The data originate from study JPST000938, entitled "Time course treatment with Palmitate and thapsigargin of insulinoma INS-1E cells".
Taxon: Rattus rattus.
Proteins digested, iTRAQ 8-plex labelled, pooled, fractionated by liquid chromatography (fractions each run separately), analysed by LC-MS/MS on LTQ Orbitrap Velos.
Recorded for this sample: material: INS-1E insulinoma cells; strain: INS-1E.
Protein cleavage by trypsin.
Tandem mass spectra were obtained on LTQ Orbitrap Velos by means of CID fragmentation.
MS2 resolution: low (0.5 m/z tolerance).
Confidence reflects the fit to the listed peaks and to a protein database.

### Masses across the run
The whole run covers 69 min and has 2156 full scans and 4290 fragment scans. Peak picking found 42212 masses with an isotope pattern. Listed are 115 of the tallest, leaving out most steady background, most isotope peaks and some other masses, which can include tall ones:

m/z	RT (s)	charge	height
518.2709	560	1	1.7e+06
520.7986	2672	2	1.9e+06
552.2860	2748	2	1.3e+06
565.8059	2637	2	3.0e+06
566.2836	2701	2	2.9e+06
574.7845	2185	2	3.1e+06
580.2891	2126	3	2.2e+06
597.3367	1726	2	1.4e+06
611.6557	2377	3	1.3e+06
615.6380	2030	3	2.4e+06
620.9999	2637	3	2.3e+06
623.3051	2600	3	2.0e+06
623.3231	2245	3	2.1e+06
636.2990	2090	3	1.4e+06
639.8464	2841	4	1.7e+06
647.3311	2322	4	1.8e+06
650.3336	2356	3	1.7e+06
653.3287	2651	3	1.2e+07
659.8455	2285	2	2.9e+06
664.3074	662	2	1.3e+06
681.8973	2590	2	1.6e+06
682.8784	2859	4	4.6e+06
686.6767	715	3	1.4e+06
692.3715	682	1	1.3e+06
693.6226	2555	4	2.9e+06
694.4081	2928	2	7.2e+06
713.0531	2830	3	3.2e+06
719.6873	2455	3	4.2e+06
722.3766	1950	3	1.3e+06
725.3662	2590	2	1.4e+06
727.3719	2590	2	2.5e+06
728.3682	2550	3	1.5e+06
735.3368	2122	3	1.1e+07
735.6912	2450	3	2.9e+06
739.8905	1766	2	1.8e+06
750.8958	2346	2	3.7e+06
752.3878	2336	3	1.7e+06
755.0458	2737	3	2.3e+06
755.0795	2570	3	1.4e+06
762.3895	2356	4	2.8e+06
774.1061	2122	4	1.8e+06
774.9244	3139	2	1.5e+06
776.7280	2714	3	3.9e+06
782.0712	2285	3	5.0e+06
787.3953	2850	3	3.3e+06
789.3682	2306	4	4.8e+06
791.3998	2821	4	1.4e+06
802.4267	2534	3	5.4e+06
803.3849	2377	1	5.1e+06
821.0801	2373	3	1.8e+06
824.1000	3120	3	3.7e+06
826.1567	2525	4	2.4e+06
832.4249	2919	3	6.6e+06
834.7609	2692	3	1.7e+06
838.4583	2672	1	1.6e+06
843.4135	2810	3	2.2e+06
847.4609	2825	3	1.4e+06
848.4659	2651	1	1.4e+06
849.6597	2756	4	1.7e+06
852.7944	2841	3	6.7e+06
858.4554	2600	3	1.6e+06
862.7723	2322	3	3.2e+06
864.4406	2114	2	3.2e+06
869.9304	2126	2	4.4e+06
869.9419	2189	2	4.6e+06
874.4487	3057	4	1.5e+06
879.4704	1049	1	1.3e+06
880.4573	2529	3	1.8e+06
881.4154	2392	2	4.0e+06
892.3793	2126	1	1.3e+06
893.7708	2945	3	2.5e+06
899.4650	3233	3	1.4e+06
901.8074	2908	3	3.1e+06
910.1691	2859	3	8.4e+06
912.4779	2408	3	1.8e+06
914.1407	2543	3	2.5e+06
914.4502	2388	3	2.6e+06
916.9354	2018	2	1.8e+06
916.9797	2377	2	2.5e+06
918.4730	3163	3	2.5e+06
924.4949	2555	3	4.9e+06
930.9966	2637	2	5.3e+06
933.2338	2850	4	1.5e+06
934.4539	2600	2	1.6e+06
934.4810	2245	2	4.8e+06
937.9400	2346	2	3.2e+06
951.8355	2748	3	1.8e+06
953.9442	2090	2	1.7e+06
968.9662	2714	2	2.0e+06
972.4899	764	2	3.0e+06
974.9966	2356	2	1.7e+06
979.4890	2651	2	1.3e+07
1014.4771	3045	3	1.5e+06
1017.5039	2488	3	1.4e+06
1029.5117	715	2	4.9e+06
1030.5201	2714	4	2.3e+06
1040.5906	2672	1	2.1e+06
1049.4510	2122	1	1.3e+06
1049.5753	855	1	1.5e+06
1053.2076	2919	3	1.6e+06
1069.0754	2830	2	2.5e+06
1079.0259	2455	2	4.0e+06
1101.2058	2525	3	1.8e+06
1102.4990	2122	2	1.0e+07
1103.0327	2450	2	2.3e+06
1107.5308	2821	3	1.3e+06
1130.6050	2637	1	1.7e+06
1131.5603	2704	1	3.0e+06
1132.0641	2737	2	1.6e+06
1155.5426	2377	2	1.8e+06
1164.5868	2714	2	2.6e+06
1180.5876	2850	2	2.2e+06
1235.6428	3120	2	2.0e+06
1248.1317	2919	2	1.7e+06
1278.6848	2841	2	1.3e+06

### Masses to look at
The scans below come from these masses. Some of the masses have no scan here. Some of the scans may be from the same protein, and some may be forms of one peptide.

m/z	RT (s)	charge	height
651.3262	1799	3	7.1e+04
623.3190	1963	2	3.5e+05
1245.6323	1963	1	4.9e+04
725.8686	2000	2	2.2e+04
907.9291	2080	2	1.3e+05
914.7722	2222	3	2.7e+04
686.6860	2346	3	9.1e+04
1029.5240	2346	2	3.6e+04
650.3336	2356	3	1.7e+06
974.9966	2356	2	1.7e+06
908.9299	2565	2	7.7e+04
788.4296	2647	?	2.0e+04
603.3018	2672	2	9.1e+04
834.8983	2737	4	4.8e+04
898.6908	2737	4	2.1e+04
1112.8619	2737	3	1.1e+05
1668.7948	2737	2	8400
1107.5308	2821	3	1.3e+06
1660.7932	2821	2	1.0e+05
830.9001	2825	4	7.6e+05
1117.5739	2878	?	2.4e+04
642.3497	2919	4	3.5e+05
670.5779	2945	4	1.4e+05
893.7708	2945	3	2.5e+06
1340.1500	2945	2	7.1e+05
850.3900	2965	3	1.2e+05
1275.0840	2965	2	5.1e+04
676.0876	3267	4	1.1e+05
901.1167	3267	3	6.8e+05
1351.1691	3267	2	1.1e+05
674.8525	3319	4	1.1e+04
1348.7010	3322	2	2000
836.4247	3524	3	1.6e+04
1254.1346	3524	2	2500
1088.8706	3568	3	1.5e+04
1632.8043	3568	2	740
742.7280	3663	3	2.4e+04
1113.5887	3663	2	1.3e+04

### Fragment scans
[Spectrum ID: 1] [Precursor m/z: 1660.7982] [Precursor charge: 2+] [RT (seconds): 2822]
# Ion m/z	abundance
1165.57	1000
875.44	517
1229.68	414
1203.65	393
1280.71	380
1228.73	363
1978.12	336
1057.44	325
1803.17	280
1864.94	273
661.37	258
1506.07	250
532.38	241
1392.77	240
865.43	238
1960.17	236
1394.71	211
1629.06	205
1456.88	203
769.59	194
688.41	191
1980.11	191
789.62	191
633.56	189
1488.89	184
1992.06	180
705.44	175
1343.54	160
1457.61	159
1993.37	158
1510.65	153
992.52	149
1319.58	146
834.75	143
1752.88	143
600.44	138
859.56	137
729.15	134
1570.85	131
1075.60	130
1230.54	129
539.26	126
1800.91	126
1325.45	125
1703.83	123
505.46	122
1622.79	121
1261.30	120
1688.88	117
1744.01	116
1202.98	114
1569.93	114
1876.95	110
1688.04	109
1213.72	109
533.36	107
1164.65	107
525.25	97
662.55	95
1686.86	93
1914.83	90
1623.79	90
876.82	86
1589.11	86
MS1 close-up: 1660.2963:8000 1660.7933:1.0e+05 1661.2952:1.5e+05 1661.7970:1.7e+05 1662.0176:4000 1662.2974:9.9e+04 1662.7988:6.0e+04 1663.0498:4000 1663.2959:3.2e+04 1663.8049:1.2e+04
Top hit: (+304.21)-QVEVDAQQC(+57.02)M(+15.99)LEILDTAGTEQFTAM(+15.99)R
Reliability: 0.90
Peak annotations: {"532.38": "b2", "533.36": "b2 M+1", "633.56": "a3", "661.37": "b3", "662.55": "b3 M+1", "729.15": "y13²⁺", "769.59": "y6", "875.44": "b5", "1057.44": "b7-NH3", "1228.73": "y11", "1343.54": "y12", "1456.88": "y13", "1569.93": "y14", "1570.85": "y14 M+1", "1622.79": "b11", "1623.79": "b11 M+1", "1864.94": "b13", "1960.17": "b14-H2O", "1978.12": "b14"}

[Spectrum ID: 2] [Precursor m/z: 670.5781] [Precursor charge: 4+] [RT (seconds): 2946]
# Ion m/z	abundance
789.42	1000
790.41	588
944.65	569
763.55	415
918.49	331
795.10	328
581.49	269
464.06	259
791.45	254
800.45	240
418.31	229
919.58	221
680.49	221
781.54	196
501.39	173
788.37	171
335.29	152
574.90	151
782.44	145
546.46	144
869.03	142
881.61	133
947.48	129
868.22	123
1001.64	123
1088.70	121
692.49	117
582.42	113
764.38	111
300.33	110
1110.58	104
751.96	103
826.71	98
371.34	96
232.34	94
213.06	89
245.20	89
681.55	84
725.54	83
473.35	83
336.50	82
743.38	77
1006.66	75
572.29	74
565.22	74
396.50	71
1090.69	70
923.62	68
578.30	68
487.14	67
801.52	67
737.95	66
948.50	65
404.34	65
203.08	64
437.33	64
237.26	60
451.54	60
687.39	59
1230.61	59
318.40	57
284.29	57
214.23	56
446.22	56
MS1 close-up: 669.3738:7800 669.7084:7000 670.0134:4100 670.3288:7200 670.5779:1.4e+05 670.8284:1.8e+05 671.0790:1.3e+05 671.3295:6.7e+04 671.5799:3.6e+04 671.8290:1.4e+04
Top hit: (+304.21)-LYVTYFGGDEAAGLEPDLEC(+57.02)R
Reliability: 0.99
Peak annotations: {"335.29": "y2", "418.31": "b1", "446.22": "y3-H2O", "546.46": "b6²⁺", "574.90": "b7²⁺", "581.49": "b2", "582.42": "b2 M+1", "680.49": "b3 or y12²⁺", "692.49": "y5", "725.54": "b10²⁺", "737.95": "y13²⁺", "751.96": "b11-H2O²⁺", "763.55": "b4-H2O", "764.38": "b4-H2O M+1", "781.54": "b4", "789.42": "y6", "790.41": "y6 M+1", "795.10": "y15²⁺", "881.61": "b14²⁺", "918.49": "y7", "919.58": "y7 M+1", "944.65": "b5", "1088.70": "y9", "1230.61": "y11"}

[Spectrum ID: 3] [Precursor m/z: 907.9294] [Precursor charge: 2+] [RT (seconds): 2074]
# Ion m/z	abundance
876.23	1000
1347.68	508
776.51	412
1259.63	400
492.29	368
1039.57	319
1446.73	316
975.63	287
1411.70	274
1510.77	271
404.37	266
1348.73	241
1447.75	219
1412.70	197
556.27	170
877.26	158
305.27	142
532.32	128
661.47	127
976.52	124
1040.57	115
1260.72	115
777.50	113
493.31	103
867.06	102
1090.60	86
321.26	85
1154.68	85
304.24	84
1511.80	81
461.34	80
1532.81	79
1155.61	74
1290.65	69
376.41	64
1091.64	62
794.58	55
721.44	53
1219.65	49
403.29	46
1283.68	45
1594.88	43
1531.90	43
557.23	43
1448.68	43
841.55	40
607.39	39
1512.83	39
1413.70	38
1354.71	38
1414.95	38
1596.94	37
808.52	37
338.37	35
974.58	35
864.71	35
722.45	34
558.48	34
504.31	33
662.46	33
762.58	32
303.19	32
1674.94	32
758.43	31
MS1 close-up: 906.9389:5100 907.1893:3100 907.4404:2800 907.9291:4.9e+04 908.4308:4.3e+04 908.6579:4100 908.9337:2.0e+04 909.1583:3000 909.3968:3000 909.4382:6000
Top hit: (+304.21)-VGAEDTD(-18.01)GIDM(+15.99)AYR
Reliability: 0.65
Other contenders: (+304.21)-VGAEDT(-18.01)DGIDM(+15.99)AYR (0.15); (+304.21)-VGAEDTDGID(-18.01)M(+15.99)AYR (0.10)
Localization is not certain.
Peak annotations for the first candidate: {"321.26": "y2-NH3", "338.37": "y2", "376.41": "a1", "404.37": "b1", "461.34": "b2", "504.31": "a3", "532.32": "b3", "556.27": "y4", "557.23": "y4 M+1", "661.47": "b4", "662.46": "b4 M+1", "758.43": "b5-H2O", "776.51": "b5", "777.50": "b5 M+1", "841.55": "y7", "974.58": "b7", "1039.57": "y9", "1040.57": "y9 M+1", "1154.68": "y10", "1155.61": "y10 M+1", "1259.63": "b10", "1260.72": "b10 M+1", "1283.68": "y11", "1354.71": "y12", "1411.70": "y13", "1412.70": "y13 M+1"}

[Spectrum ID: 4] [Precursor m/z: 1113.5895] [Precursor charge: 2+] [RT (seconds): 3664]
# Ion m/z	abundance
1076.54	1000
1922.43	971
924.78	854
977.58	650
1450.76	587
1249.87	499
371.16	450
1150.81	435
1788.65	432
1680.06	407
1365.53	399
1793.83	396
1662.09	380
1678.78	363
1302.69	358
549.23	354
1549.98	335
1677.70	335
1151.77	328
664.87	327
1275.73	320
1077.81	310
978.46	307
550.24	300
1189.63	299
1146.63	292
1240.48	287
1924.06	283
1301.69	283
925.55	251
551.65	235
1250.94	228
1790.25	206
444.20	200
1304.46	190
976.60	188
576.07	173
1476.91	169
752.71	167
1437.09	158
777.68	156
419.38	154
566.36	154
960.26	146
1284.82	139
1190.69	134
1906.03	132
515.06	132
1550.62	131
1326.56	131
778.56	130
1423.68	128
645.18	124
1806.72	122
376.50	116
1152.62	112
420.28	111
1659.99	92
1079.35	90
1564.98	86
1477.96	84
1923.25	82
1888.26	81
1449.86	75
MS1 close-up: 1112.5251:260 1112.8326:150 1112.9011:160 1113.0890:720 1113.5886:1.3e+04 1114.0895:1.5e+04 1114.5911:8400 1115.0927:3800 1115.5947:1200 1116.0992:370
Top hit: (+304.21)-DQEGQDVLLFIDNIFR
Reliability: 0.99
Peak annotations: {"549.23": "y4", "576.07": "y9²⁺", "777.68": "y6", "924.78": "y7", "960.26": "b6-NH3", "977.58": "b6", "978.46": "b6 M+1", "1076.54": "b7", "1150.81": "y9", "1151.77": "y9 M+1", "1189.63": "b8", "1190.69": "b8 M+1", "1249.87": "y10", "1250.94": "y10 M+1", "1284.82": "b9-H2O", "1302.69": "b9", "1449.86": "b10", "1549.98": "y13", "1659.99": "b12-H2O", "1677.70": "b12", "1806.72": "y15"}

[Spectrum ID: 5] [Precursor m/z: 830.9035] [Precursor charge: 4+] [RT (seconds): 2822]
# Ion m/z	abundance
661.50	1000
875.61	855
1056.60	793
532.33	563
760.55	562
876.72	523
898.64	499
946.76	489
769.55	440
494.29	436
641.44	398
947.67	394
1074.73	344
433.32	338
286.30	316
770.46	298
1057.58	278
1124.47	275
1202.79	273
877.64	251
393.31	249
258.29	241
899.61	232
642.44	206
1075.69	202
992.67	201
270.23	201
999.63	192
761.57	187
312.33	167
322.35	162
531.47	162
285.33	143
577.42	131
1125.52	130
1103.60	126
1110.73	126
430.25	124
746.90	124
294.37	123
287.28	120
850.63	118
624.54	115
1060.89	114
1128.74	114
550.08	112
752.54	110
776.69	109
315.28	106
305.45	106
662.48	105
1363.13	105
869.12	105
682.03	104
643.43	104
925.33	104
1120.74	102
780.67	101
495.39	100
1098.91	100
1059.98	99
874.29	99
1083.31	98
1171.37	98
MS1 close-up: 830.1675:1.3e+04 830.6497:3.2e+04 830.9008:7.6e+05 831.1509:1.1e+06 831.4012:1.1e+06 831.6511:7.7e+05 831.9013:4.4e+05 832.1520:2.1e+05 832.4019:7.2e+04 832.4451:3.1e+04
The same neutral mass as scan 1, at another charge and at about the same time. Shared peaks include that scan's b2, b3, b5 and y6.
Top hit: (+304.21)-QVEVDAQQC(+57.02)M(+15.99)LEILDTAGTEQFTAM(+15.99)R
Reliability: 0.90
Peak annotations: {"322.35": "y2", "393.31": "y3", "433.32": "b1", "494.29": "y4", "495.39": "y4 M+1", "532.33": "b2", "641.44": "y5", "642.44": "y5 M+1", "661.50": "b3", "662.48": "b3 M+1", "760.55": "b4", "761.57": "b4 M+1", "769.55": "y6", "776.69": "y14-H2O²⁺", "875.61": "b5", "876.72": "b5 M+1", "898.64": "y7", "899.61": "y7 M+1", "946.76": "b6", "999.63": "y8", "1056.60": "y9", "1057.58": "y9 M+1", "1059.98": "y18²⁺", "1074.73": "b7", "1075.69": "b7 M+1", "1124.47": "y19²⁺ or b17-H2O²⁺", "1202.79": "b8"}

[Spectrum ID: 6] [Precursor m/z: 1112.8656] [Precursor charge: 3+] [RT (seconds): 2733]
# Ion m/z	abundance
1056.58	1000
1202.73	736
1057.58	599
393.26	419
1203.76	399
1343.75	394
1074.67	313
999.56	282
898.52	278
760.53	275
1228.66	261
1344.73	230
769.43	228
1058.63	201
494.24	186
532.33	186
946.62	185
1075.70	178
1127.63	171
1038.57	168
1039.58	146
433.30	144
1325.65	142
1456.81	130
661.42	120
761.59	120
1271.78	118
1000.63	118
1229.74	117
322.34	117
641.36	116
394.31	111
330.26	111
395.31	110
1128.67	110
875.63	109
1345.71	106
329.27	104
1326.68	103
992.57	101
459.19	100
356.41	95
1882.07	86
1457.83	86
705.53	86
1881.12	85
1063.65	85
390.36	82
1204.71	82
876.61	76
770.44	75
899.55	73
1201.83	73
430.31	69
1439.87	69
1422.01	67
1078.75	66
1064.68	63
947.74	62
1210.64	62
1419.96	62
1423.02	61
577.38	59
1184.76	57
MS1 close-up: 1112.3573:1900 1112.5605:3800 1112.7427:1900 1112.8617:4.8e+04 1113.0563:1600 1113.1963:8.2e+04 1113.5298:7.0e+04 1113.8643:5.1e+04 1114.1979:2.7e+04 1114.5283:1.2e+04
Compared with scan 5, this peptide measures about 15.99 Da heavier. The peaks in common include that scan's y2, y3, y4, y5, y6, y7, y8 and y9.
Top hit: (+304.21)-QVEVDAQQC(+57.02)M(+31.99)LEILDTAGTEQFTAM(+15.99)R
Reliability: 0.85
Peak annotations: {"322.34": "y2", "393.26": "y3", "394.31": "y3 M+1", "433.30": "b1", "494.24": "y4", "532.33": "b2", "641.36": "y5", "661.42": "b3", "760.53": "b4", "761.59": "b4 M+1", "769.43": "y6", "770.44": "y6 M+1", "875.63": "b5", "876.61": "b5 M+1", "898.52": "y7", "899.55": "y7 M+1", "946.62": "b6", "947.74": "b6 M+1", "999.56": "y8", "1000.63": "y8 M+1", "1038.57": "y9-H2O", "1056.58": "y9", "1057.58": "y9 M+1", "1074.67": "b7", "1075.70": "b7 M+1", "1127.63": "y10", "1128.67": "y10 M+1", "1184.76": "b8-H2O", "1202.73": "b8", "1203.76": "b8 M+1", "1210.64": "y11-H2O", "1228.66": "y11", "1229.74": "y11 M+1", "1325.65": "y12-H2O", "1343.75": "y12", "1439.87": "y13-NH3", "1456.81": "y13", "1457.83": "y13 M+1", "1881.12": "b13", "1882.07": "b13 M+1"}

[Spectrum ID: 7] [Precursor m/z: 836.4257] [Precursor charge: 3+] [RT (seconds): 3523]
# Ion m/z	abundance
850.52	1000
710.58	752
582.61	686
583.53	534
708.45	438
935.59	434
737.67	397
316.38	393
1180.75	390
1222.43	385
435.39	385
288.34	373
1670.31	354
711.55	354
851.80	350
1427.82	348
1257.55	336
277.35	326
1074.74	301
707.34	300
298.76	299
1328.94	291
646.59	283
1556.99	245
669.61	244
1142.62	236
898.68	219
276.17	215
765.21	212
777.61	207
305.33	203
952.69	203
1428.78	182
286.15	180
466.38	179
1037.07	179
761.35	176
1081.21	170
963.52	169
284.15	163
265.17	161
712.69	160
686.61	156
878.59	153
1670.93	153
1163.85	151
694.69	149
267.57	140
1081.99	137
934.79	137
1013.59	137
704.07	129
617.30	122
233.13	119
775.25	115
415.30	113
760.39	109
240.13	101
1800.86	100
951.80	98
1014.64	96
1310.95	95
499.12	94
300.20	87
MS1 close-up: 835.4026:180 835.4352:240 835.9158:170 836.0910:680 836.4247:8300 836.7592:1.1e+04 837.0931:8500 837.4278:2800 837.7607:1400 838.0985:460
Top hit: (+304.21)-TDSEIYEDAVELQQFFIR
Reliability: 0.99
Peak annotations: {"288.34": "y2", "435.39": "y3", "582.61": "y4", "710.58": "y5", "711.55": "y5 M+1", "737.67": "b4", "850.52": "b5", "934.79": "y7-NH3", "951.80": "y7", "963.52": "b14²⁺", "1013.59": "b6", "1014.64": "b6 M+1", "1037.07": "b15²⁺", "1142.62": "b7", "1257.55": "b8", "1328.94": "b9", "1427.82": "b10", "1428.78": "b10 M+1", "1556.99": "b11"}

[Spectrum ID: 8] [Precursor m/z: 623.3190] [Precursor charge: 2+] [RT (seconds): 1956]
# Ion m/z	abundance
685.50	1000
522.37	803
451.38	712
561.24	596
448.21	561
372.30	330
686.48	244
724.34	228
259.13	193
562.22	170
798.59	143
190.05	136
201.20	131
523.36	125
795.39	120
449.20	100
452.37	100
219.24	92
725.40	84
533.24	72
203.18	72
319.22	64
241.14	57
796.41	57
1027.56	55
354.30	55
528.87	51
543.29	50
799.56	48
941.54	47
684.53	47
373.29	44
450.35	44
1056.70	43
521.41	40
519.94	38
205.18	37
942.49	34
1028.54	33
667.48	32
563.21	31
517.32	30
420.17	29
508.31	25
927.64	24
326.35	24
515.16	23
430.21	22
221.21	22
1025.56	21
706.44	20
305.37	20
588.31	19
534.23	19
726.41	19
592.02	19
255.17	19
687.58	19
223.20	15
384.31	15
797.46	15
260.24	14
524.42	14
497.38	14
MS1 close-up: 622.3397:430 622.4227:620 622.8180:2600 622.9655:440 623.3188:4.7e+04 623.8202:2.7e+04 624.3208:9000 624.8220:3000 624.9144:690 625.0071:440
Top hit: (+42.01)-M(+15.99)EEIYAK(+304.21)
Reliability: 0.99
Peak annotations: {"190.05": "b1", "319.22": "b2", "420.17": "a3", "430.21": "b3-H2O", "448.21": "b3", "449.20": "b3 M+1", "451.38": "y1", "452.37": "y1 M+1", "522.37": "y2", "523.36": "y2 M+1", "528.87": "y6²⁺", "533.24": "a4", "543.29": "b4-H2O", "561.24": "b4", "562.22": "b4 M+1", "667.48": "y3-H2O", "685.50": "y3", "686.48": "y3 M+1", "706.44": "b5-H2O", "724.34": "b5", "725.40": "b5 M+1", "795.39": "b6", "796.41": "b6 M+1", "798.59": "y4", "799.56": "y4 M+1", "927.64": "y5", "1056.70": "y6"}

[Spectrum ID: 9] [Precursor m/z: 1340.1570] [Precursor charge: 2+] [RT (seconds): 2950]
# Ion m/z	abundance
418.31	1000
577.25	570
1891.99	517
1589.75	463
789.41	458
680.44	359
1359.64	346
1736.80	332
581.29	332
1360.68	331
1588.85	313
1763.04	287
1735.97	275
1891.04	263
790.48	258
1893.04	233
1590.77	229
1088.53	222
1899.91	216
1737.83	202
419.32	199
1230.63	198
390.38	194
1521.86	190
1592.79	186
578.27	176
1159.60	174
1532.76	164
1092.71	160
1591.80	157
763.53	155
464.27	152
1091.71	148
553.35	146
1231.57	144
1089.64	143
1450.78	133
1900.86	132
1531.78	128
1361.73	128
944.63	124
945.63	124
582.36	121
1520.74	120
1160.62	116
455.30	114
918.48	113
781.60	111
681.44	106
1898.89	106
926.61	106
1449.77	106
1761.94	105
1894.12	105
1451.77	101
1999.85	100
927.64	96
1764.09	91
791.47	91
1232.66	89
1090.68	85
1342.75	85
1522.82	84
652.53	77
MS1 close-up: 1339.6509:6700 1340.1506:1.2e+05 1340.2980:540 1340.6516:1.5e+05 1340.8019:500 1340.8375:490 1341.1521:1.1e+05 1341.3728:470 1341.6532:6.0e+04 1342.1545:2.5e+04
Same neutral mass as scan 2, at another charge and at about the same time. Shared peaks include that scan's b1, b2, b4, b5, y6, y7, y9 and y11.
Top hit: (+304.21)-LYVTYFGGDEAAGLEPDLEC(+57.02)R
Reliability: 0.90
Peak annotations: {"390.38": "a1", "418.31": "b1", "419.32": "b1 M+1", "464.27": "y3", "553.35": "a2", "577.25": "y4", "578.27": "y4 M+1", "581.29": "b2", "582.36": "b2 M+1", "652.53": "a3", "680.44": "b3", "681.44": "b3 M+1", "763.53": "b4-H2O", "781.60": "b4", "789.41": "y6", "790.48": "y6 M+1", "918.48": "y7", "926.61": "b5-H2O", "944.63": "b5", "1088.53": "y9", "1089.64": "y9 M+1", "1091.71": "b6", "1159.60": "y10", "1160.62": "y10 M+1", "1230.63": "y11", "1231.57": "y11 M+1", "1359.64": "y12", "1360.68": "y12 M+1", "1449.77": "b10", "1520.74": "b11", "1531.78": "y14", "1588.85": "y15", "1761.94": "b14", "1891.04": "b15", "1898.89": "y17", "1999.85": "y18"}

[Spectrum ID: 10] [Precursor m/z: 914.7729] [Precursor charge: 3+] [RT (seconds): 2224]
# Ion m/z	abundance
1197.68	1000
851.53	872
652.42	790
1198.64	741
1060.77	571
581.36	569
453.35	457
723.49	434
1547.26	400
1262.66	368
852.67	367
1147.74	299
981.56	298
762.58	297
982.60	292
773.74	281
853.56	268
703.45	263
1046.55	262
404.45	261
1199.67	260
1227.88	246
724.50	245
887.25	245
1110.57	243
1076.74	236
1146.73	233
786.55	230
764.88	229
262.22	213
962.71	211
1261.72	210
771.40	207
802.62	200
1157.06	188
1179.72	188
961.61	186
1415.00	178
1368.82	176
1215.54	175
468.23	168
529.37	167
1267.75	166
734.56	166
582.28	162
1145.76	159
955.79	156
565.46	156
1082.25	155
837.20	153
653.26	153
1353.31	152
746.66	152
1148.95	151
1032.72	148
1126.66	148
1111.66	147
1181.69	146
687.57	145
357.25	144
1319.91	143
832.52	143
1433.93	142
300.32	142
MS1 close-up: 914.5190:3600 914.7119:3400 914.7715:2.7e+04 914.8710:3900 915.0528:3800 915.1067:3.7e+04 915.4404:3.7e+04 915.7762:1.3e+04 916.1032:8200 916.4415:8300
Top hit: (+42.01)-VEK(+304.21)EEVSGGGGGISEEEAAQYDR
Reliability: 0.99
Peak annotations: {"453.35": "y3", "581.36": "y4", "582.28": "y4 M+1", "652.42": "y5", "653.26": "y5 M+1", "703.45": "b3", "723.49": "y6", "724.50": "y6 M+1", "773.74": "b13²⁺", "832.52": "b4", "961.61": "b5", "981.56": "y8", "1032.72": "a6", "1060.77": "b6", "1110.57": "y9", "1111.66": "y9 M+1", "1145.76": "b20²⁺", "1147.74": "b7", "1197.68": "y10", "1198.64": "y10 M+1", "1261.72": "b9"}

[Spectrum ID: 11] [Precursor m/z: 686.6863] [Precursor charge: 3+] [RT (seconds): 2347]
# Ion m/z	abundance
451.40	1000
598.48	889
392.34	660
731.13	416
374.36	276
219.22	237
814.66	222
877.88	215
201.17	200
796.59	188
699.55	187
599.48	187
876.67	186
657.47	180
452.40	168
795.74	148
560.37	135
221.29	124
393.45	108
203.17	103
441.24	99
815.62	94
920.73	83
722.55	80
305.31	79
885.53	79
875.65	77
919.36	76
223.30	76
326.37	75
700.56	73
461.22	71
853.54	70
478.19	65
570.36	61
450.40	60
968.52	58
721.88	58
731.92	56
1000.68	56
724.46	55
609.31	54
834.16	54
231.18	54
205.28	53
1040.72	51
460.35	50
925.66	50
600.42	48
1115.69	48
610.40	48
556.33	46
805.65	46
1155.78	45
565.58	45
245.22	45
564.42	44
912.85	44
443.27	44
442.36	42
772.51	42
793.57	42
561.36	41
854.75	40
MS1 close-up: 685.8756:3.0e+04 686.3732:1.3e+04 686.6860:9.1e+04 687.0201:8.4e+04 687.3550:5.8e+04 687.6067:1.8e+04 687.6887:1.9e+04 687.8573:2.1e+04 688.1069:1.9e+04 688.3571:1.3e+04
Top hit: (+304.21)-SPADPLDDEDTFK(+304.21)
Reliability: 0.99
Peak annotations: {"392.34": "b1", "393.45": "b1 M+1", "451.40": "y1", "452.40": "y1 M+1", "560.37": "b3", "561.36": "b3 M+1", "598.48": "y2", "599.48": "y2 M+1", "657.47": "b4-H2O", "699.55": "y3", "700.56": "y3 M+1", "721.88": "b11-H2O²⁺", "731.13": "b11²⁺", "772.51": "b5", "795.74": "b12-H2O²⁺", "796.59": "y4-H2O", "814.66": "y4", "815.62": "y4 M+1", "834.16": "y12²⁺", "885.53": "b6", "925.66": "y5-H2O", "1000.68": "b7", "1115.69": "b8"}

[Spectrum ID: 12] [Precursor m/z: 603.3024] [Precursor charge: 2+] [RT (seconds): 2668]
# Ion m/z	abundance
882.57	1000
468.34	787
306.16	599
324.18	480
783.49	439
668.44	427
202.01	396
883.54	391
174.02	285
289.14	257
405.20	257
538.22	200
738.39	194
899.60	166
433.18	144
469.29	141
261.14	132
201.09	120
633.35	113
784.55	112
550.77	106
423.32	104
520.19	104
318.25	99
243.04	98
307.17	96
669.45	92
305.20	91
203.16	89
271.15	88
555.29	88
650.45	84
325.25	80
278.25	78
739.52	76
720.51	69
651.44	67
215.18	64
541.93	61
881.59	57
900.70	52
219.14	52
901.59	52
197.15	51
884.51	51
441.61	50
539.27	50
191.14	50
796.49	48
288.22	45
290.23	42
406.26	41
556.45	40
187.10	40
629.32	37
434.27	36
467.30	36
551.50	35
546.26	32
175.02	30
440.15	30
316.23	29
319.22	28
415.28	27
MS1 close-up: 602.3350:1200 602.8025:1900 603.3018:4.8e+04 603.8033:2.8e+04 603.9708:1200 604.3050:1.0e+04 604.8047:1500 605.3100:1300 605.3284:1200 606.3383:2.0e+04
Top hit: (+304.21)-YSLDVW(+31.99)S
Reliability: 0.90
Peak annotations: {"306.16": "y2-H2O", "324.18": "y2", "405.20": "y3-H2O", "423.32": "y3", "468.34": "b1", "469.29": "b1 M+1", "538.22": "y4", "539.27": "y4 M+1", "555.29": "b2", "556.45": "b2 M+1", "633.35": "y5-H2O", "650.45": "b3-H2O", "668.44": "b3", "669.45": "b3 M+1", "738.39": "y6", "739.52": "y6 M+1", "783.49": "b4", "784.55": "b4 M+1", "882.57": "b5", "883.54": "b5 M+1"}

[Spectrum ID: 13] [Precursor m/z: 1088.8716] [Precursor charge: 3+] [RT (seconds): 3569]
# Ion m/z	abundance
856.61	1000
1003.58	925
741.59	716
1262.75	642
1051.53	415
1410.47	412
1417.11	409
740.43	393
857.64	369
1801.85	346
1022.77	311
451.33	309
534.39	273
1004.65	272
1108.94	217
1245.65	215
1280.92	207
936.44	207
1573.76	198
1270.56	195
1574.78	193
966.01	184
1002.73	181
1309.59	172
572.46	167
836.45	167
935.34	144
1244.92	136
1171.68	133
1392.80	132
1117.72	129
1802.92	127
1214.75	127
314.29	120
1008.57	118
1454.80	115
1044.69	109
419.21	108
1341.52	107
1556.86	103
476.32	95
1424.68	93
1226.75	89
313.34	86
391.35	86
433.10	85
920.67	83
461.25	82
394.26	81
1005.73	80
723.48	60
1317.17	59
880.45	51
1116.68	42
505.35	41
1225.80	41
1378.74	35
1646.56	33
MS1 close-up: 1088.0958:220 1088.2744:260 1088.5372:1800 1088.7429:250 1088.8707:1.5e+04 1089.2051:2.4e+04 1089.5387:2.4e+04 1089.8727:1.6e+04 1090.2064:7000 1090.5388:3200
Top hit: (+304.21)-TVGM(+15.99)VAGDEETYEVFAELFDPVIQER
Reliability: 0.99
Peak annotations: {"505.35": "b2", "534.39": "a3", "723.48": "y6-H2O", "741.59": "y6", "856.61": "y7", "857.64": "y7 M+1", "936.44": "b7", "966.01": "b15-H2O²⁺", "1003.58": "y8", "1004.65": "y8 M+1", "1051.53": "b8", "1116.68": "y9", "1245.65": "y10", "1262.75": "b20²⁺", "1309.59": "b10", "1392.80": "b11-H2O", "1410.47": "b11", "1417.11": "b23²⁺", "1573.76": "b12", "1574.78": "b12 M+1", "1801.85": "b14", "1802.92": "b14 M+1"}

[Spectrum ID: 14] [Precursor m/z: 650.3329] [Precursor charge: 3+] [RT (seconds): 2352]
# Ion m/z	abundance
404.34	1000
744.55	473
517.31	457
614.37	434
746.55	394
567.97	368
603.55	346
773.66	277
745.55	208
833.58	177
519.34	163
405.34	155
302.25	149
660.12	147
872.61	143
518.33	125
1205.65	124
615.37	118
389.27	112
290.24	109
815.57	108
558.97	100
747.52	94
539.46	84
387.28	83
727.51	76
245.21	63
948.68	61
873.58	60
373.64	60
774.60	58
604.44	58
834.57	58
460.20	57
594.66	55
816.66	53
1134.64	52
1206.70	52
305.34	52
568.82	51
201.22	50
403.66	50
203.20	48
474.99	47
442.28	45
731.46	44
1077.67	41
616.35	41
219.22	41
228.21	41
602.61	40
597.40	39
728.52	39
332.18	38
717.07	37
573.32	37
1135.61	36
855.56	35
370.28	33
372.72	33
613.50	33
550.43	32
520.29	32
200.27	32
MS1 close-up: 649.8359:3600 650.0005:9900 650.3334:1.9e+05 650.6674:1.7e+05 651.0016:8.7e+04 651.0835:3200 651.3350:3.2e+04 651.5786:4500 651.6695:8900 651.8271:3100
Top hit: (+304.21)-VDNLSDEGALNINDR
Reliability: 0.99
Peak annotations: {"290.24": "y2", "387.28": "y3-NH3", "404.34": "b1 or y3", "517.31": "y4", "518.33": "y4 M+1", "519.34": "b2", "520.29": "b2 M+1", "539.46": "b7²⁺", "558.97": "y10²⁺ or b8-H2O²⁺", "567.97": "b8²⁺", "602.61": "y11²⁺", "603.55": "b9²⁺", "613.50": "y5-H2O", "614.37": "y5-NH3", "615.37": "y5-NH3 M+1", "660.12": "b10²⁺", "717.07": "b11²⁺", "727.51": "y6-NH3", "744.55": "y6", "745.55": "y6 M+1", "746.55": "b4", "747.52": "b4 M+1", "773.66": "y14²⁺ or b12²⁺", "815.57": "y7", "816.66": "y7 M+1", "833.58": "b5", "834.57": "b5 M+1", "855.56": "y8-NH3", "872.61": "y8", "873.58": "y8 M+1", "948.68": "b6", "1077.67": "b7", "1134.64": "b8", "1135.61": "b8 M+1", "1205.65": "b9", "1206.70": "b9 M+1"}

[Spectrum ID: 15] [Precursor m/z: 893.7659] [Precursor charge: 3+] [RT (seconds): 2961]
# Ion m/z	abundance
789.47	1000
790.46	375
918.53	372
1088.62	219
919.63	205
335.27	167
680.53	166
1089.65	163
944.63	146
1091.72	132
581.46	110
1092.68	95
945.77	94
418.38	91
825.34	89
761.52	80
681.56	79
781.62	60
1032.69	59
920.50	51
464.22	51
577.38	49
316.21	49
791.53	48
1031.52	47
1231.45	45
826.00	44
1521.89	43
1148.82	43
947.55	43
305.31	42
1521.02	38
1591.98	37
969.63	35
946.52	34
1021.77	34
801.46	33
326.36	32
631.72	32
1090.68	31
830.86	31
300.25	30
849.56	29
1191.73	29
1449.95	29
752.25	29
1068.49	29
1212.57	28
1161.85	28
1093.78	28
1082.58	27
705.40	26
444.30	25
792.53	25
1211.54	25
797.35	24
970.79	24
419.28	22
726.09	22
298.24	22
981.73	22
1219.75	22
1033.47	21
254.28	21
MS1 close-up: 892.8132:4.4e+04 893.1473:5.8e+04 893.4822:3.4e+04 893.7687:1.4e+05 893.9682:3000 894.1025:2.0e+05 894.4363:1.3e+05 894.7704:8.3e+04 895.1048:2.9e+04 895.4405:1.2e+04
The same neutral mass as scan 2, at another charge and at about the same time. Shared peaks include scan 2's b1, b2, b4, b5, y2, y6, y7 and y9.
Top hit: (+304.21)-LYVTYFGGDEAAGLEPDLEC(+57.02)R
Reliability: 0.99
Peak annotations: {"335.27": "y2", "418.38": "b1", "419.28": "b1 M+1", "464.22": "y3", "577.38": "y4", "581.46": "b2", "680.53": "b3 or y12²⁺", "781.62": "b4", "789.47": "y6", "790.46": "y6 M+1", "825.34": "b13²⁺", "918.53": "y7", "919.63": "y7 M+1", "944.63": "b5", "945.77": "b5 M+1", "1031.52": "y8", "1088.62": "y9", "1089.65": "y9 M+1", "1091.72": "b6", "1092.68": "b6 M+1", "1148.82": "b7", "1449.95": "b10", "1591.98": "b12"}

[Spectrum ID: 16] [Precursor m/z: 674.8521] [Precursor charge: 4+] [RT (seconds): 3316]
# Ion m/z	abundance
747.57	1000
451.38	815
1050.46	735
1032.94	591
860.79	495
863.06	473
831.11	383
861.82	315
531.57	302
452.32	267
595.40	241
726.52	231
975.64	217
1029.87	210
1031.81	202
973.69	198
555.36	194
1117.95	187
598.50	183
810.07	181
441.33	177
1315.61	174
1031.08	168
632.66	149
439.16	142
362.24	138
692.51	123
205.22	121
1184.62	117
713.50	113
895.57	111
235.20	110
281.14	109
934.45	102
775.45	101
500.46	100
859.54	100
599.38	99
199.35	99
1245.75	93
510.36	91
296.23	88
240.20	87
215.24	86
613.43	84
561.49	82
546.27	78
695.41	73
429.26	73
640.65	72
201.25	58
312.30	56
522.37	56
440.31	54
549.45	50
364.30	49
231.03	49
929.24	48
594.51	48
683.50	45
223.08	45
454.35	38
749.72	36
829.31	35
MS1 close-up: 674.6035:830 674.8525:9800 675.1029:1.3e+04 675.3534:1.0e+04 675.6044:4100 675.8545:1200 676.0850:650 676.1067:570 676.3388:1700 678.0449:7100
Top hit: (+304.21)-LLTDILGIEDYNGDM(+15.99)DFK(+304.21)
Reliability: 0.99
Peak annotations: {"451.38": "y1", "452.32": "y1 M+1", "531.57": "b2", "598.50": "y2", "632.66": "b3", "713.50": "y3", "747.57": "b4", "860.79": "b5 or y4", "973.69": "b6", "975.64": "y5", "1032.94": "y15²⁺ or y6", "1050.46": "b16²⁺"}

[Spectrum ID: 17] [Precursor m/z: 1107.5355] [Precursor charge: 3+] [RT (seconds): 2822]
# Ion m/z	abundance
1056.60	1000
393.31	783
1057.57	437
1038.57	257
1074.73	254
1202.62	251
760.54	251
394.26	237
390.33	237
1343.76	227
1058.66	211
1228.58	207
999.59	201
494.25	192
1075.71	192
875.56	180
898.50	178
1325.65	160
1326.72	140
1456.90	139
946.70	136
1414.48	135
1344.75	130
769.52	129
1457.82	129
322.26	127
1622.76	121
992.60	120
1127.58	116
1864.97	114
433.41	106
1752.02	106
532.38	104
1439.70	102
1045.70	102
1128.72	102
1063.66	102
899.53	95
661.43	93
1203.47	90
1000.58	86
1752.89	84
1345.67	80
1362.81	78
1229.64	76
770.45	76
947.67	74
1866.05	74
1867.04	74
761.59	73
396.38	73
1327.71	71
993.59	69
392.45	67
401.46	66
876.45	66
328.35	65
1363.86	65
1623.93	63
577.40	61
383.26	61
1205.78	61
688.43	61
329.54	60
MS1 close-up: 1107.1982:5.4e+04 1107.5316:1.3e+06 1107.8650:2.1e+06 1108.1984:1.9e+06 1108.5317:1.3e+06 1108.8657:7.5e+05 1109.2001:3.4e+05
Same neutral mass as scan 5, in a different charge state and at about the same time. Recurring here: that scan's b8, y2, y3, y4, y6, y7, y8 and y9.
Top hit: (+304.21)-QVEVDAQQC(+57.02)M(+15.99)LEILDTAGTEQFTAM(+15.99)R
Reliability: 0.90
Peak annotations: {"322.26": "y2", "393.31": "y3", "394.26": "y3 M+1", "433.41": "b1", "494.25": "y4", "532.38": "b2", "661.43": "b3", "760.54": "b4", "761.59": "b4 M+1", "769.52": "y6", "770.45": "y6 M+1", "875.56": "b5", "876.45": "b5 M+1", "898.50": "y7", "899.53": "y7 M+1", "946.70": "b6", "947.67": "b6 M+1", "999.59": "y8", "1000.58": "y8 M+1", "1056.60": "y9", "1057.57": "y9 M+1", "1074.73": "b7", "1075.71": "b7 M+1", "1127.58": "y10", "1128.72": "y10 M+1", "1202.62": "b8", "1203.47": "b8 M+1", "1228.58": "y11", "1229.64": "y11 M+1", "1325.65": "y12-H2O", "1343.76": "y12", "1362.81": "b9", "1363.86": "b9 M+1", "1414.48": "b22²⁺", "1456.90": "y13", "1457.82": "y13 M+1", "1622.76": "b11", "1623.93": "b11 M+1", "1752.02": "b12", "1752.89": "b12 M+1", "1864.97": "b13", "1866.05": "b13 M+1"}

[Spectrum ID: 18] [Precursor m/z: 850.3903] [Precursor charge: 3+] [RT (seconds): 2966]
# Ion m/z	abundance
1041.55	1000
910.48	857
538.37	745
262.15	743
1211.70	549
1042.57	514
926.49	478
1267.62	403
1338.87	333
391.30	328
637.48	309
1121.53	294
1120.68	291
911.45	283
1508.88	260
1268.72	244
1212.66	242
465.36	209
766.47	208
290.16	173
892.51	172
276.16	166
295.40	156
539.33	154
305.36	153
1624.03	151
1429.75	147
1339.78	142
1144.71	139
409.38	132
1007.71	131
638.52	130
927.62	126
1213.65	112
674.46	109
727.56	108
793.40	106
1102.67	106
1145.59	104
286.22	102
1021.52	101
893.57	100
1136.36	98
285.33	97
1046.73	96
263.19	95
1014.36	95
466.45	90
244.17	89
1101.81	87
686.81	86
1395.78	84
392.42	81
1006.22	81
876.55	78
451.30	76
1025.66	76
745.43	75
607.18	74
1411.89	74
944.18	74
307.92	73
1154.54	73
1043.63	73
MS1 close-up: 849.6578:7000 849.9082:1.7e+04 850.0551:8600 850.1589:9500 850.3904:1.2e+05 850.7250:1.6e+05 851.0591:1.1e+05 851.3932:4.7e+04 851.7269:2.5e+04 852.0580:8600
Top hit: (+304.21)-C(+57.02)SEDNPLFAGIDC(+57.02)EVFESR
Reliability: 0.99
Peak annotations: {"244.17": "y2-H2O", "262.15": "y2", "391.30": "y3", "392.42": "y3 M+1", "465.36": "b1", "466.45": "b1 M+1", "538.37": "y4", "539.33": "y4 M+1", "637.48": "y5", "638.52": "y5 M+1", "766.47": "y6", "892.51": "b5-H2O or b13²⁺", "910.48": "b5", "911.45": "b5 M+1", "926.49": "y7", "927.62": "y7 M+1", "1041.55": "y8", "1042.57": "y8 M+1", "1102.67": "b7-H2O", "1120.68": "b7", "1144.71": "b17²⁺", "1154.54": "y9", "1211.70": "y10", "1212.66": "y10 M+1", "1267.62": "b8", "1268.72": "b8 M+1", "1338.87": "b9", "1339.78": "b9 M+1", "1395.78": "b10", "1429.75": "y12", "1508.88": "b11"}

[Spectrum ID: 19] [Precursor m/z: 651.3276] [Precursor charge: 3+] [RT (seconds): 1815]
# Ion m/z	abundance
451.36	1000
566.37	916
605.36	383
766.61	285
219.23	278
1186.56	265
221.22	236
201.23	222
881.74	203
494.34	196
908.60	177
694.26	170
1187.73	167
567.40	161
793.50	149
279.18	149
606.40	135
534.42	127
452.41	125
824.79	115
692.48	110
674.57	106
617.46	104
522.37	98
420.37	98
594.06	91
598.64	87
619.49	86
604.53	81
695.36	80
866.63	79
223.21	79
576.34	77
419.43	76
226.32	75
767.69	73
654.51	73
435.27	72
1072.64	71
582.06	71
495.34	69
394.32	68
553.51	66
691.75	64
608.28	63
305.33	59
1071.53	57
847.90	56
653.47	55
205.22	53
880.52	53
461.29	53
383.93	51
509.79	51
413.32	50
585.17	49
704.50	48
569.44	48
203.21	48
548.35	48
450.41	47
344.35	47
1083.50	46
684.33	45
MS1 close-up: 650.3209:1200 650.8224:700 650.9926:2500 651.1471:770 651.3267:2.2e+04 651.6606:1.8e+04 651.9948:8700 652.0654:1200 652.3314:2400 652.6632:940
Top hit: (+304.21)-NN(+0.98)ASTDYDLSDK(+304.21)
Reliability: 0.50
Other contenders: (+304.21)-N(+0.98)NASTDYDLSDK(+304.21) (0.50)
Localization is not certain.
Peak annotations for the first candidate: {"226.32": "y1²⁺", "383.93": "y4²⁺", "419.43": "b1", "451.36": "y1", "452.41": "y1 M+1", "534.42": "b2", "548.35": "y2-H2O", "566.37": "y2", "567.40": "y2 M+1", "594.06": "b8²⁺", "605.36": "b3", "606.40": "b3 M+1", "653.47": "y3", "674.57": "y9²⁺", "692.48": "b4", "694.26": "b10²⁺", "766.61": "y4", "793.50": "b5", "881.74": "y5", "908.60": "b6", "1071.53": "b7", "1186.56": "b8", "1187.73": "b8 M+1"}

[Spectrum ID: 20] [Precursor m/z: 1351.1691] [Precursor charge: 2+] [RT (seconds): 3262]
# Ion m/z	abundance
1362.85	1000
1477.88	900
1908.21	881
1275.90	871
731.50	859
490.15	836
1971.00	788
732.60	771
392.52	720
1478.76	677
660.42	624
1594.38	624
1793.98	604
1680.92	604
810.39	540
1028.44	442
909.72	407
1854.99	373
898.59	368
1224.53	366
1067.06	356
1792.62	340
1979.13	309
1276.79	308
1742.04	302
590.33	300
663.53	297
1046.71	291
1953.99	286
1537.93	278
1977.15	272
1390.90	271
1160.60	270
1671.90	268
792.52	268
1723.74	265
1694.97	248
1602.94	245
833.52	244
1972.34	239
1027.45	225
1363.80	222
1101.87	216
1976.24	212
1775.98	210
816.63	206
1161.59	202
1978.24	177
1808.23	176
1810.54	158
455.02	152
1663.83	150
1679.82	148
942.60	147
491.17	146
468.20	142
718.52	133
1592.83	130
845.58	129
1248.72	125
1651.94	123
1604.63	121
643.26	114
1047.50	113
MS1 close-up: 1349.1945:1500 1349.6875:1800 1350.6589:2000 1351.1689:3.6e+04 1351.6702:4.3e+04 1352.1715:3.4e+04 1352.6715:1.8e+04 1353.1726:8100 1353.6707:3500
Top hit: (+304.21)-SAAEM(+15.99)VLSDDNFASIVAAVEEGR
Reliability: 0.99
Peak annotations: {"392.52": "b1", "490.15": "y4", "491.17": "y4 M+1", "643.26": "y6-NH3", "660.42": "y6", "663.53": "b4", "731.50": "y7", "792.52": "b5-H2O", "810.39": "b5", "909.72": "b6", "1101.87": "y11", "1224.53": "b9", "1248.72": "y12", "1362.85": "y13", "1363.80": "y13 M+1", "1477.88": "y14", "1478.76": "y14 M+1", "1592.83": "y15", "1671.90": "b13", "1679.82": "y16", "1775.98": "y17-NH3", "1792.62": "y17", "1854.99": "b15-NH3", "1953.99": "b16-NH3", "1971.00": "b16"}

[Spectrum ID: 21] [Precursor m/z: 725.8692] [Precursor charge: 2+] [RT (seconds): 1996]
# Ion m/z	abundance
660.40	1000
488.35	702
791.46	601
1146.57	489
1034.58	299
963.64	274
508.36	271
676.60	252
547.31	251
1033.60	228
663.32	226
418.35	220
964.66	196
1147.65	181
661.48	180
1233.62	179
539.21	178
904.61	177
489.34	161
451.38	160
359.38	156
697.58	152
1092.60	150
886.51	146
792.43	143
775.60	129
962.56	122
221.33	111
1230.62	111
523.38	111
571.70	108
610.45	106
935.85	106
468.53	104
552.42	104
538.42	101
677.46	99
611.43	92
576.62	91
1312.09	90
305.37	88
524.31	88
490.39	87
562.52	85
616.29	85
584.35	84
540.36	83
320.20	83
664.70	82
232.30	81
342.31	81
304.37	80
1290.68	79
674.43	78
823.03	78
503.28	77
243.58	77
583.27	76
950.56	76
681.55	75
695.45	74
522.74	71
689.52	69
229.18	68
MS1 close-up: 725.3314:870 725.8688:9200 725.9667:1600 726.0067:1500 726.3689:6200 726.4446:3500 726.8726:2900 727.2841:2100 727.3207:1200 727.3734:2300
Top hit: (+304.21)-LEEDGDELAR
Reliability: 0.99
Peak annotations: {"229.18": "y2-NH3", "342.31": "y3-NH3", "359.38": "y3", "418.35": "b1", "488.35": "y4", "489.34": "y4 M+1", "547.31": "b2", "660.40": "y6", "661.48": "y6 M+1", "676.60": "b3", "677.46": "b3 M+1", "775.60": "y7", "791.46": "b4", "792.43": "b4 M+1", "886.51": "y8-H2O", "904.61": "y8", "963.64": "b6", "964.66": "b6 M+1", "1033.60": "y9", "1092.60": "b7"}

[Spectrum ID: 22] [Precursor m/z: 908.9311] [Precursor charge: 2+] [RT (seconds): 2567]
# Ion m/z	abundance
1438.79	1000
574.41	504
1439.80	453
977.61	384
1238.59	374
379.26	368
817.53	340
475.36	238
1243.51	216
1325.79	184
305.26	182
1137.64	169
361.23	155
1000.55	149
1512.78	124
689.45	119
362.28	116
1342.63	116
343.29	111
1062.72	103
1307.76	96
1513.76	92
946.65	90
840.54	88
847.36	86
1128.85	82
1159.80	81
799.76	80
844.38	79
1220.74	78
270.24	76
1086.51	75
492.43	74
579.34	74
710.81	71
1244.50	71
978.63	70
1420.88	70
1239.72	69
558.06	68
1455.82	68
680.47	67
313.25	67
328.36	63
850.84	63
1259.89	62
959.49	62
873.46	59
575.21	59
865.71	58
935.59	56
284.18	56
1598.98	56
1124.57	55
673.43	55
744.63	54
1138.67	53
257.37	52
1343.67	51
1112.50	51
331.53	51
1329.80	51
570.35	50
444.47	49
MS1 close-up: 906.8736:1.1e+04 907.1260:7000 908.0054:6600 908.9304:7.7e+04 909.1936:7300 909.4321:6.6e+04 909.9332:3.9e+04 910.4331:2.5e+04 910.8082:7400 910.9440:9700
Top hit: no confident match

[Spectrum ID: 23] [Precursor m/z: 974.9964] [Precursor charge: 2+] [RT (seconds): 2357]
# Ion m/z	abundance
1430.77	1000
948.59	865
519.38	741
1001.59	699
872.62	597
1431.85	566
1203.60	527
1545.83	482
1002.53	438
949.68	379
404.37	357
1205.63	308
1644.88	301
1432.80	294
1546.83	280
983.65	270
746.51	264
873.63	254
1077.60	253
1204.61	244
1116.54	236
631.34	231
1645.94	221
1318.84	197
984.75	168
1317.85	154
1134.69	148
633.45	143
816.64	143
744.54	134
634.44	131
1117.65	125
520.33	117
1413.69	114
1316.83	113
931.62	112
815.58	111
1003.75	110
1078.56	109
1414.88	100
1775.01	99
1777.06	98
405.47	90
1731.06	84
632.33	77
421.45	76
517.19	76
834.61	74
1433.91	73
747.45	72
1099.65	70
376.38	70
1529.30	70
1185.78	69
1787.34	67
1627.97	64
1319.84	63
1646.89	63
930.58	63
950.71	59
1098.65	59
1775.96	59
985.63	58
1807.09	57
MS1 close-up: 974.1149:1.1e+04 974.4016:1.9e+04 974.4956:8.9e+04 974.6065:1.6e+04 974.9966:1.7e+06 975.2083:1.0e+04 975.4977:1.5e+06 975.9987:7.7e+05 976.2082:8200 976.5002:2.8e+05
Same neutral mass as scan 14, at another charge and at about the same time. Shared peaks include that scan's b2, b4, b6, b7, b8, b9, y6 and y8.
Top hit: (+304.21)-VDNLSDEGALNINDR
Reliability: 0.99
Peak annotations: {"376.38": "a1", "404.37": "b1", "405.47": "b1 M+1", "519.38": "b2", "520.33": "b2 M+1", "631.34": "y5", "632.33": "y5 M+1", "633.45": "b3", "744.54": "y6", "746.51": "b4", "747.45": "b4 M+1", "815.58": "y7 or b5-H2O", "816.64": "b5-NH3", "872.62": "y8", "873.63": "y8 M+1", "930.58": "b6-H2O", "931.62": "b6-NH3", "948.59": "b6", "949.68": "b6 M+1", "983.65": "y9-H2O", "984.75": "y9-H2O M+1", "1001.59": "y9", "1002.53": "y9 M+1", "1077.60": "b7", "1078.56": "b7 M+1", "1098.65": "y10-H2O", "1099.65": "y10-NH3", "1116.54": "y10", "1134.69": "b8", "1203.60": "y11", "1204.61": "y11 M+1", "1205.63": "b9", "1316.83": "y12", "1318.84": "b10", "1319.84": "b10 M+1", "1413.69": "y13-NH3", "1414.88": "y13-NH3 M+1", "1430.77": "y13", "1431.85": "y13 M+1", "1432.80": "b11", "1433.91": "b11 M+1", "1545.83": "y14", "1546.83": "y14 M+1", "1775.01": "b14", "1775.96": "b14 M+1"}

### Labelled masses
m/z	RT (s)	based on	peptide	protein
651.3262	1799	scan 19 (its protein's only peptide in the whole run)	(+304.21)-NN(+0.98)ASTDYDLSDK(+304.21) (site uncertain)	Rpl3 (rests on one peptide)
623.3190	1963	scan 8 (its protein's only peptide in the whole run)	(+42.01)-M(+15.99)EEIYAK(+304.21)	Nup43 (rests on one peptide)
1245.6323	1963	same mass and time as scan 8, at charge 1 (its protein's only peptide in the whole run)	(+42.01)-M(+15.99)EEIYAK(+304.21)	Nup43 (rests on one peptide)
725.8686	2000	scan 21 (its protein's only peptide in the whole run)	(+304.21)-LEEDGDELAR	Cpox (rests on one peptide)
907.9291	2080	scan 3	(+304.21)-VGAEDTD(-18.01)GIDM(+15.99)AYR (site uncertain)	Aars1
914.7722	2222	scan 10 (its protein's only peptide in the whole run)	(+42.01)-VEK(+304.21)EEVSGGGGGISEEEAAQYDR	Sae1 (rests on one peptide)
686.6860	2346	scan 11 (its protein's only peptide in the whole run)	(+304.21)-SPADPLDDEDTFK(+304.21)	a variant or close relative of Mre11 (rests on one peptide)
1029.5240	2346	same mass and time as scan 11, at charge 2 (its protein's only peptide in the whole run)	(+304.21)-SPADPLDDEDTFK(+304.21)	a variant or close relative of Mre11 (rests on one peptide)
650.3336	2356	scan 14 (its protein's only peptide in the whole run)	(+304.21)-VDNLSDEGALNINDR	Sec24a (rests on one peptide)
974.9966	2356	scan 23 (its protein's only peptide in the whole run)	(+304.21)-VDNLSDEGALNINDR	Sec24a (rests on one peptide)
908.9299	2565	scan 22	unassigned	-
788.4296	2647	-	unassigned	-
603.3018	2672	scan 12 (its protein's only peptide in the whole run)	(+304.21)-YSLDVW(+31.99)S	Por (rests on one peptide)
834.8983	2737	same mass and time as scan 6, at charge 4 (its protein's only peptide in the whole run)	(+304.21)-QVEVDAQQC(+57.02)M(+31.99)LEILDTAGTEQFTAM(+15.99)R	Rap1b (rests on one peptide)
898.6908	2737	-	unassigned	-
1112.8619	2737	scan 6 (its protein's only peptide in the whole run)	(+304.21)-QVEVDAQQC(+57.02)M(+31.99)LEILDTAGTEQFTAM(+15.99)R	Rap1b (rests on one peptide)
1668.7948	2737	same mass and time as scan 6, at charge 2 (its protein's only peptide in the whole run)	(+304.21)-QVEVDAQQC(+57.02)M(+31.99)LEILDTAGTEQFTAM(+15.99)R	Rap1b (rests on one peptide)
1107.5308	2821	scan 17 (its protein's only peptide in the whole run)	(+304.21)-QVEVDAQQC(+57.02)M(+15.99)LEILDTAGTEQFTAM(+15.99)R	Rap1b (rests on one peptide)
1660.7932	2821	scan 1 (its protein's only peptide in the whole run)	(+304.21)-QVEVDAQQC(+57.02)M(+15.99)LEILDTAGTEQFTAM(+15.99)R	Rap1b (rests on one peptide)
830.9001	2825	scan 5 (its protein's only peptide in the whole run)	(+304.21)-QVEVDAQQC(+57.02)M(+15.99)LEILDTAGTEQFTAM(+15.99)R	Rap1b (rests on one peptide)
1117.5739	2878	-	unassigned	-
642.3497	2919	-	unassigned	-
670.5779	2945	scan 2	(+304.21)-LYVTYFGGDEAAGLEPDLEC(+57.02)R	Aars1
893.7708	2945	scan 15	(+304.21)-LYVTYFGGDEAAGLEPDLEC(+57.02)R	Aars1
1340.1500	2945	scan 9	(+304.21)-LYVTYFGGDEAAGLEPDLEC(+57.02)R	Aars1
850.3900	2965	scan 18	(+304.21)-C(+57.02)SEDNPLFAGIDC(+57.02)EVFESR	Atp2a3
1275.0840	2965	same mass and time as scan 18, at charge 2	(+304.21)-C(+57.02)SEDNPLFAGIDC(+57.02)EVFESR	Atp2a3
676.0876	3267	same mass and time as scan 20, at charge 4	(+304.21)-SAAEM(+15.99)VLSDDNFASIVAAVEEGR	Atp2a3
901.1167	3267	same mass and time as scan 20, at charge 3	(+304.21)-SAAEM(+15.99)VLSDDNFASIVAAVEEGR	Atp2a3
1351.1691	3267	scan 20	(+304.21)-SAAEM(+15.99)VLSDDNFASIVAAVEEGR	Atp2a3
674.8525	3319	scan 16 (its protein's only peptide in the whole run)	(+304.21)-LLTDILGIEDYNGDM(+15.99)DFK(+304.21)	Pnpt1 (rests on one peptide)
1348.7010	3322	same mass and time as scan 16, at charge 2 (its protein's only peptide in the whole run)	(+304.21)-LLTDILGIEDYNGDM(+15.99)DFK(+304.21)	Pnpt1 (rests on one peptide)
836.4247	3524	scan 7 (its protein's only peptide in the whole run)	(+304.21)-TDSEIYEDAVELQQFFIR	Protein polybromo-1 (A6KG07) (rests on one peptide)
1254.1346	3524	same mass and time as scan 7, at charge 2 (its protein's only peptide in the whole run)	(+304.21)-TDSEIYEDAVELQQFFIR	Protein polybromo-1 (A6KG07) (rests on one peptide)
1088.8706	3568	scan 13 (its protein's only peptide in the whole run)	(+304.21)-TVGM(+15.99)VAGDEETYEVFAELFDPVIQER	Ckmt1 (rests on one peptide)
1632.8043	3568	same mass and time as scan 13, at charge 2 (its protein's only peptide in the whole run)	(+304.21)-TVGM(+15.99)VAGDEETYEVFAELFDPVIQER	Ckmt1 (rests on one peptide)
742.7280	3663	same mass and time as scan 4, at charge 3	(+304.21)-DQEGQDVLLFIDNIFR	Atp5f1b
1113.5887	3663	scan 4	(+304.21)-DQEGQDVLLFIDNIFR	Atp5f1b

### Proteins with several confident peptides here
- Scans 2, 3, 9 and 15: 2 peptides of Alanine--tRNA ligase, cytoplasmic (Aars1, P50475, Rattus norvegicus). These scans cover residues 133-153 and 283-296 of its 968 residues.
- Scans 18 and 20: 2 peptides of Sarcoplasmic/endoplasmic reticulum calcium ATPase 3 (Atp2a3, P18596, Rattus norvegicus). These scans cover residues 729-751 and 876-894 of its 999 residues.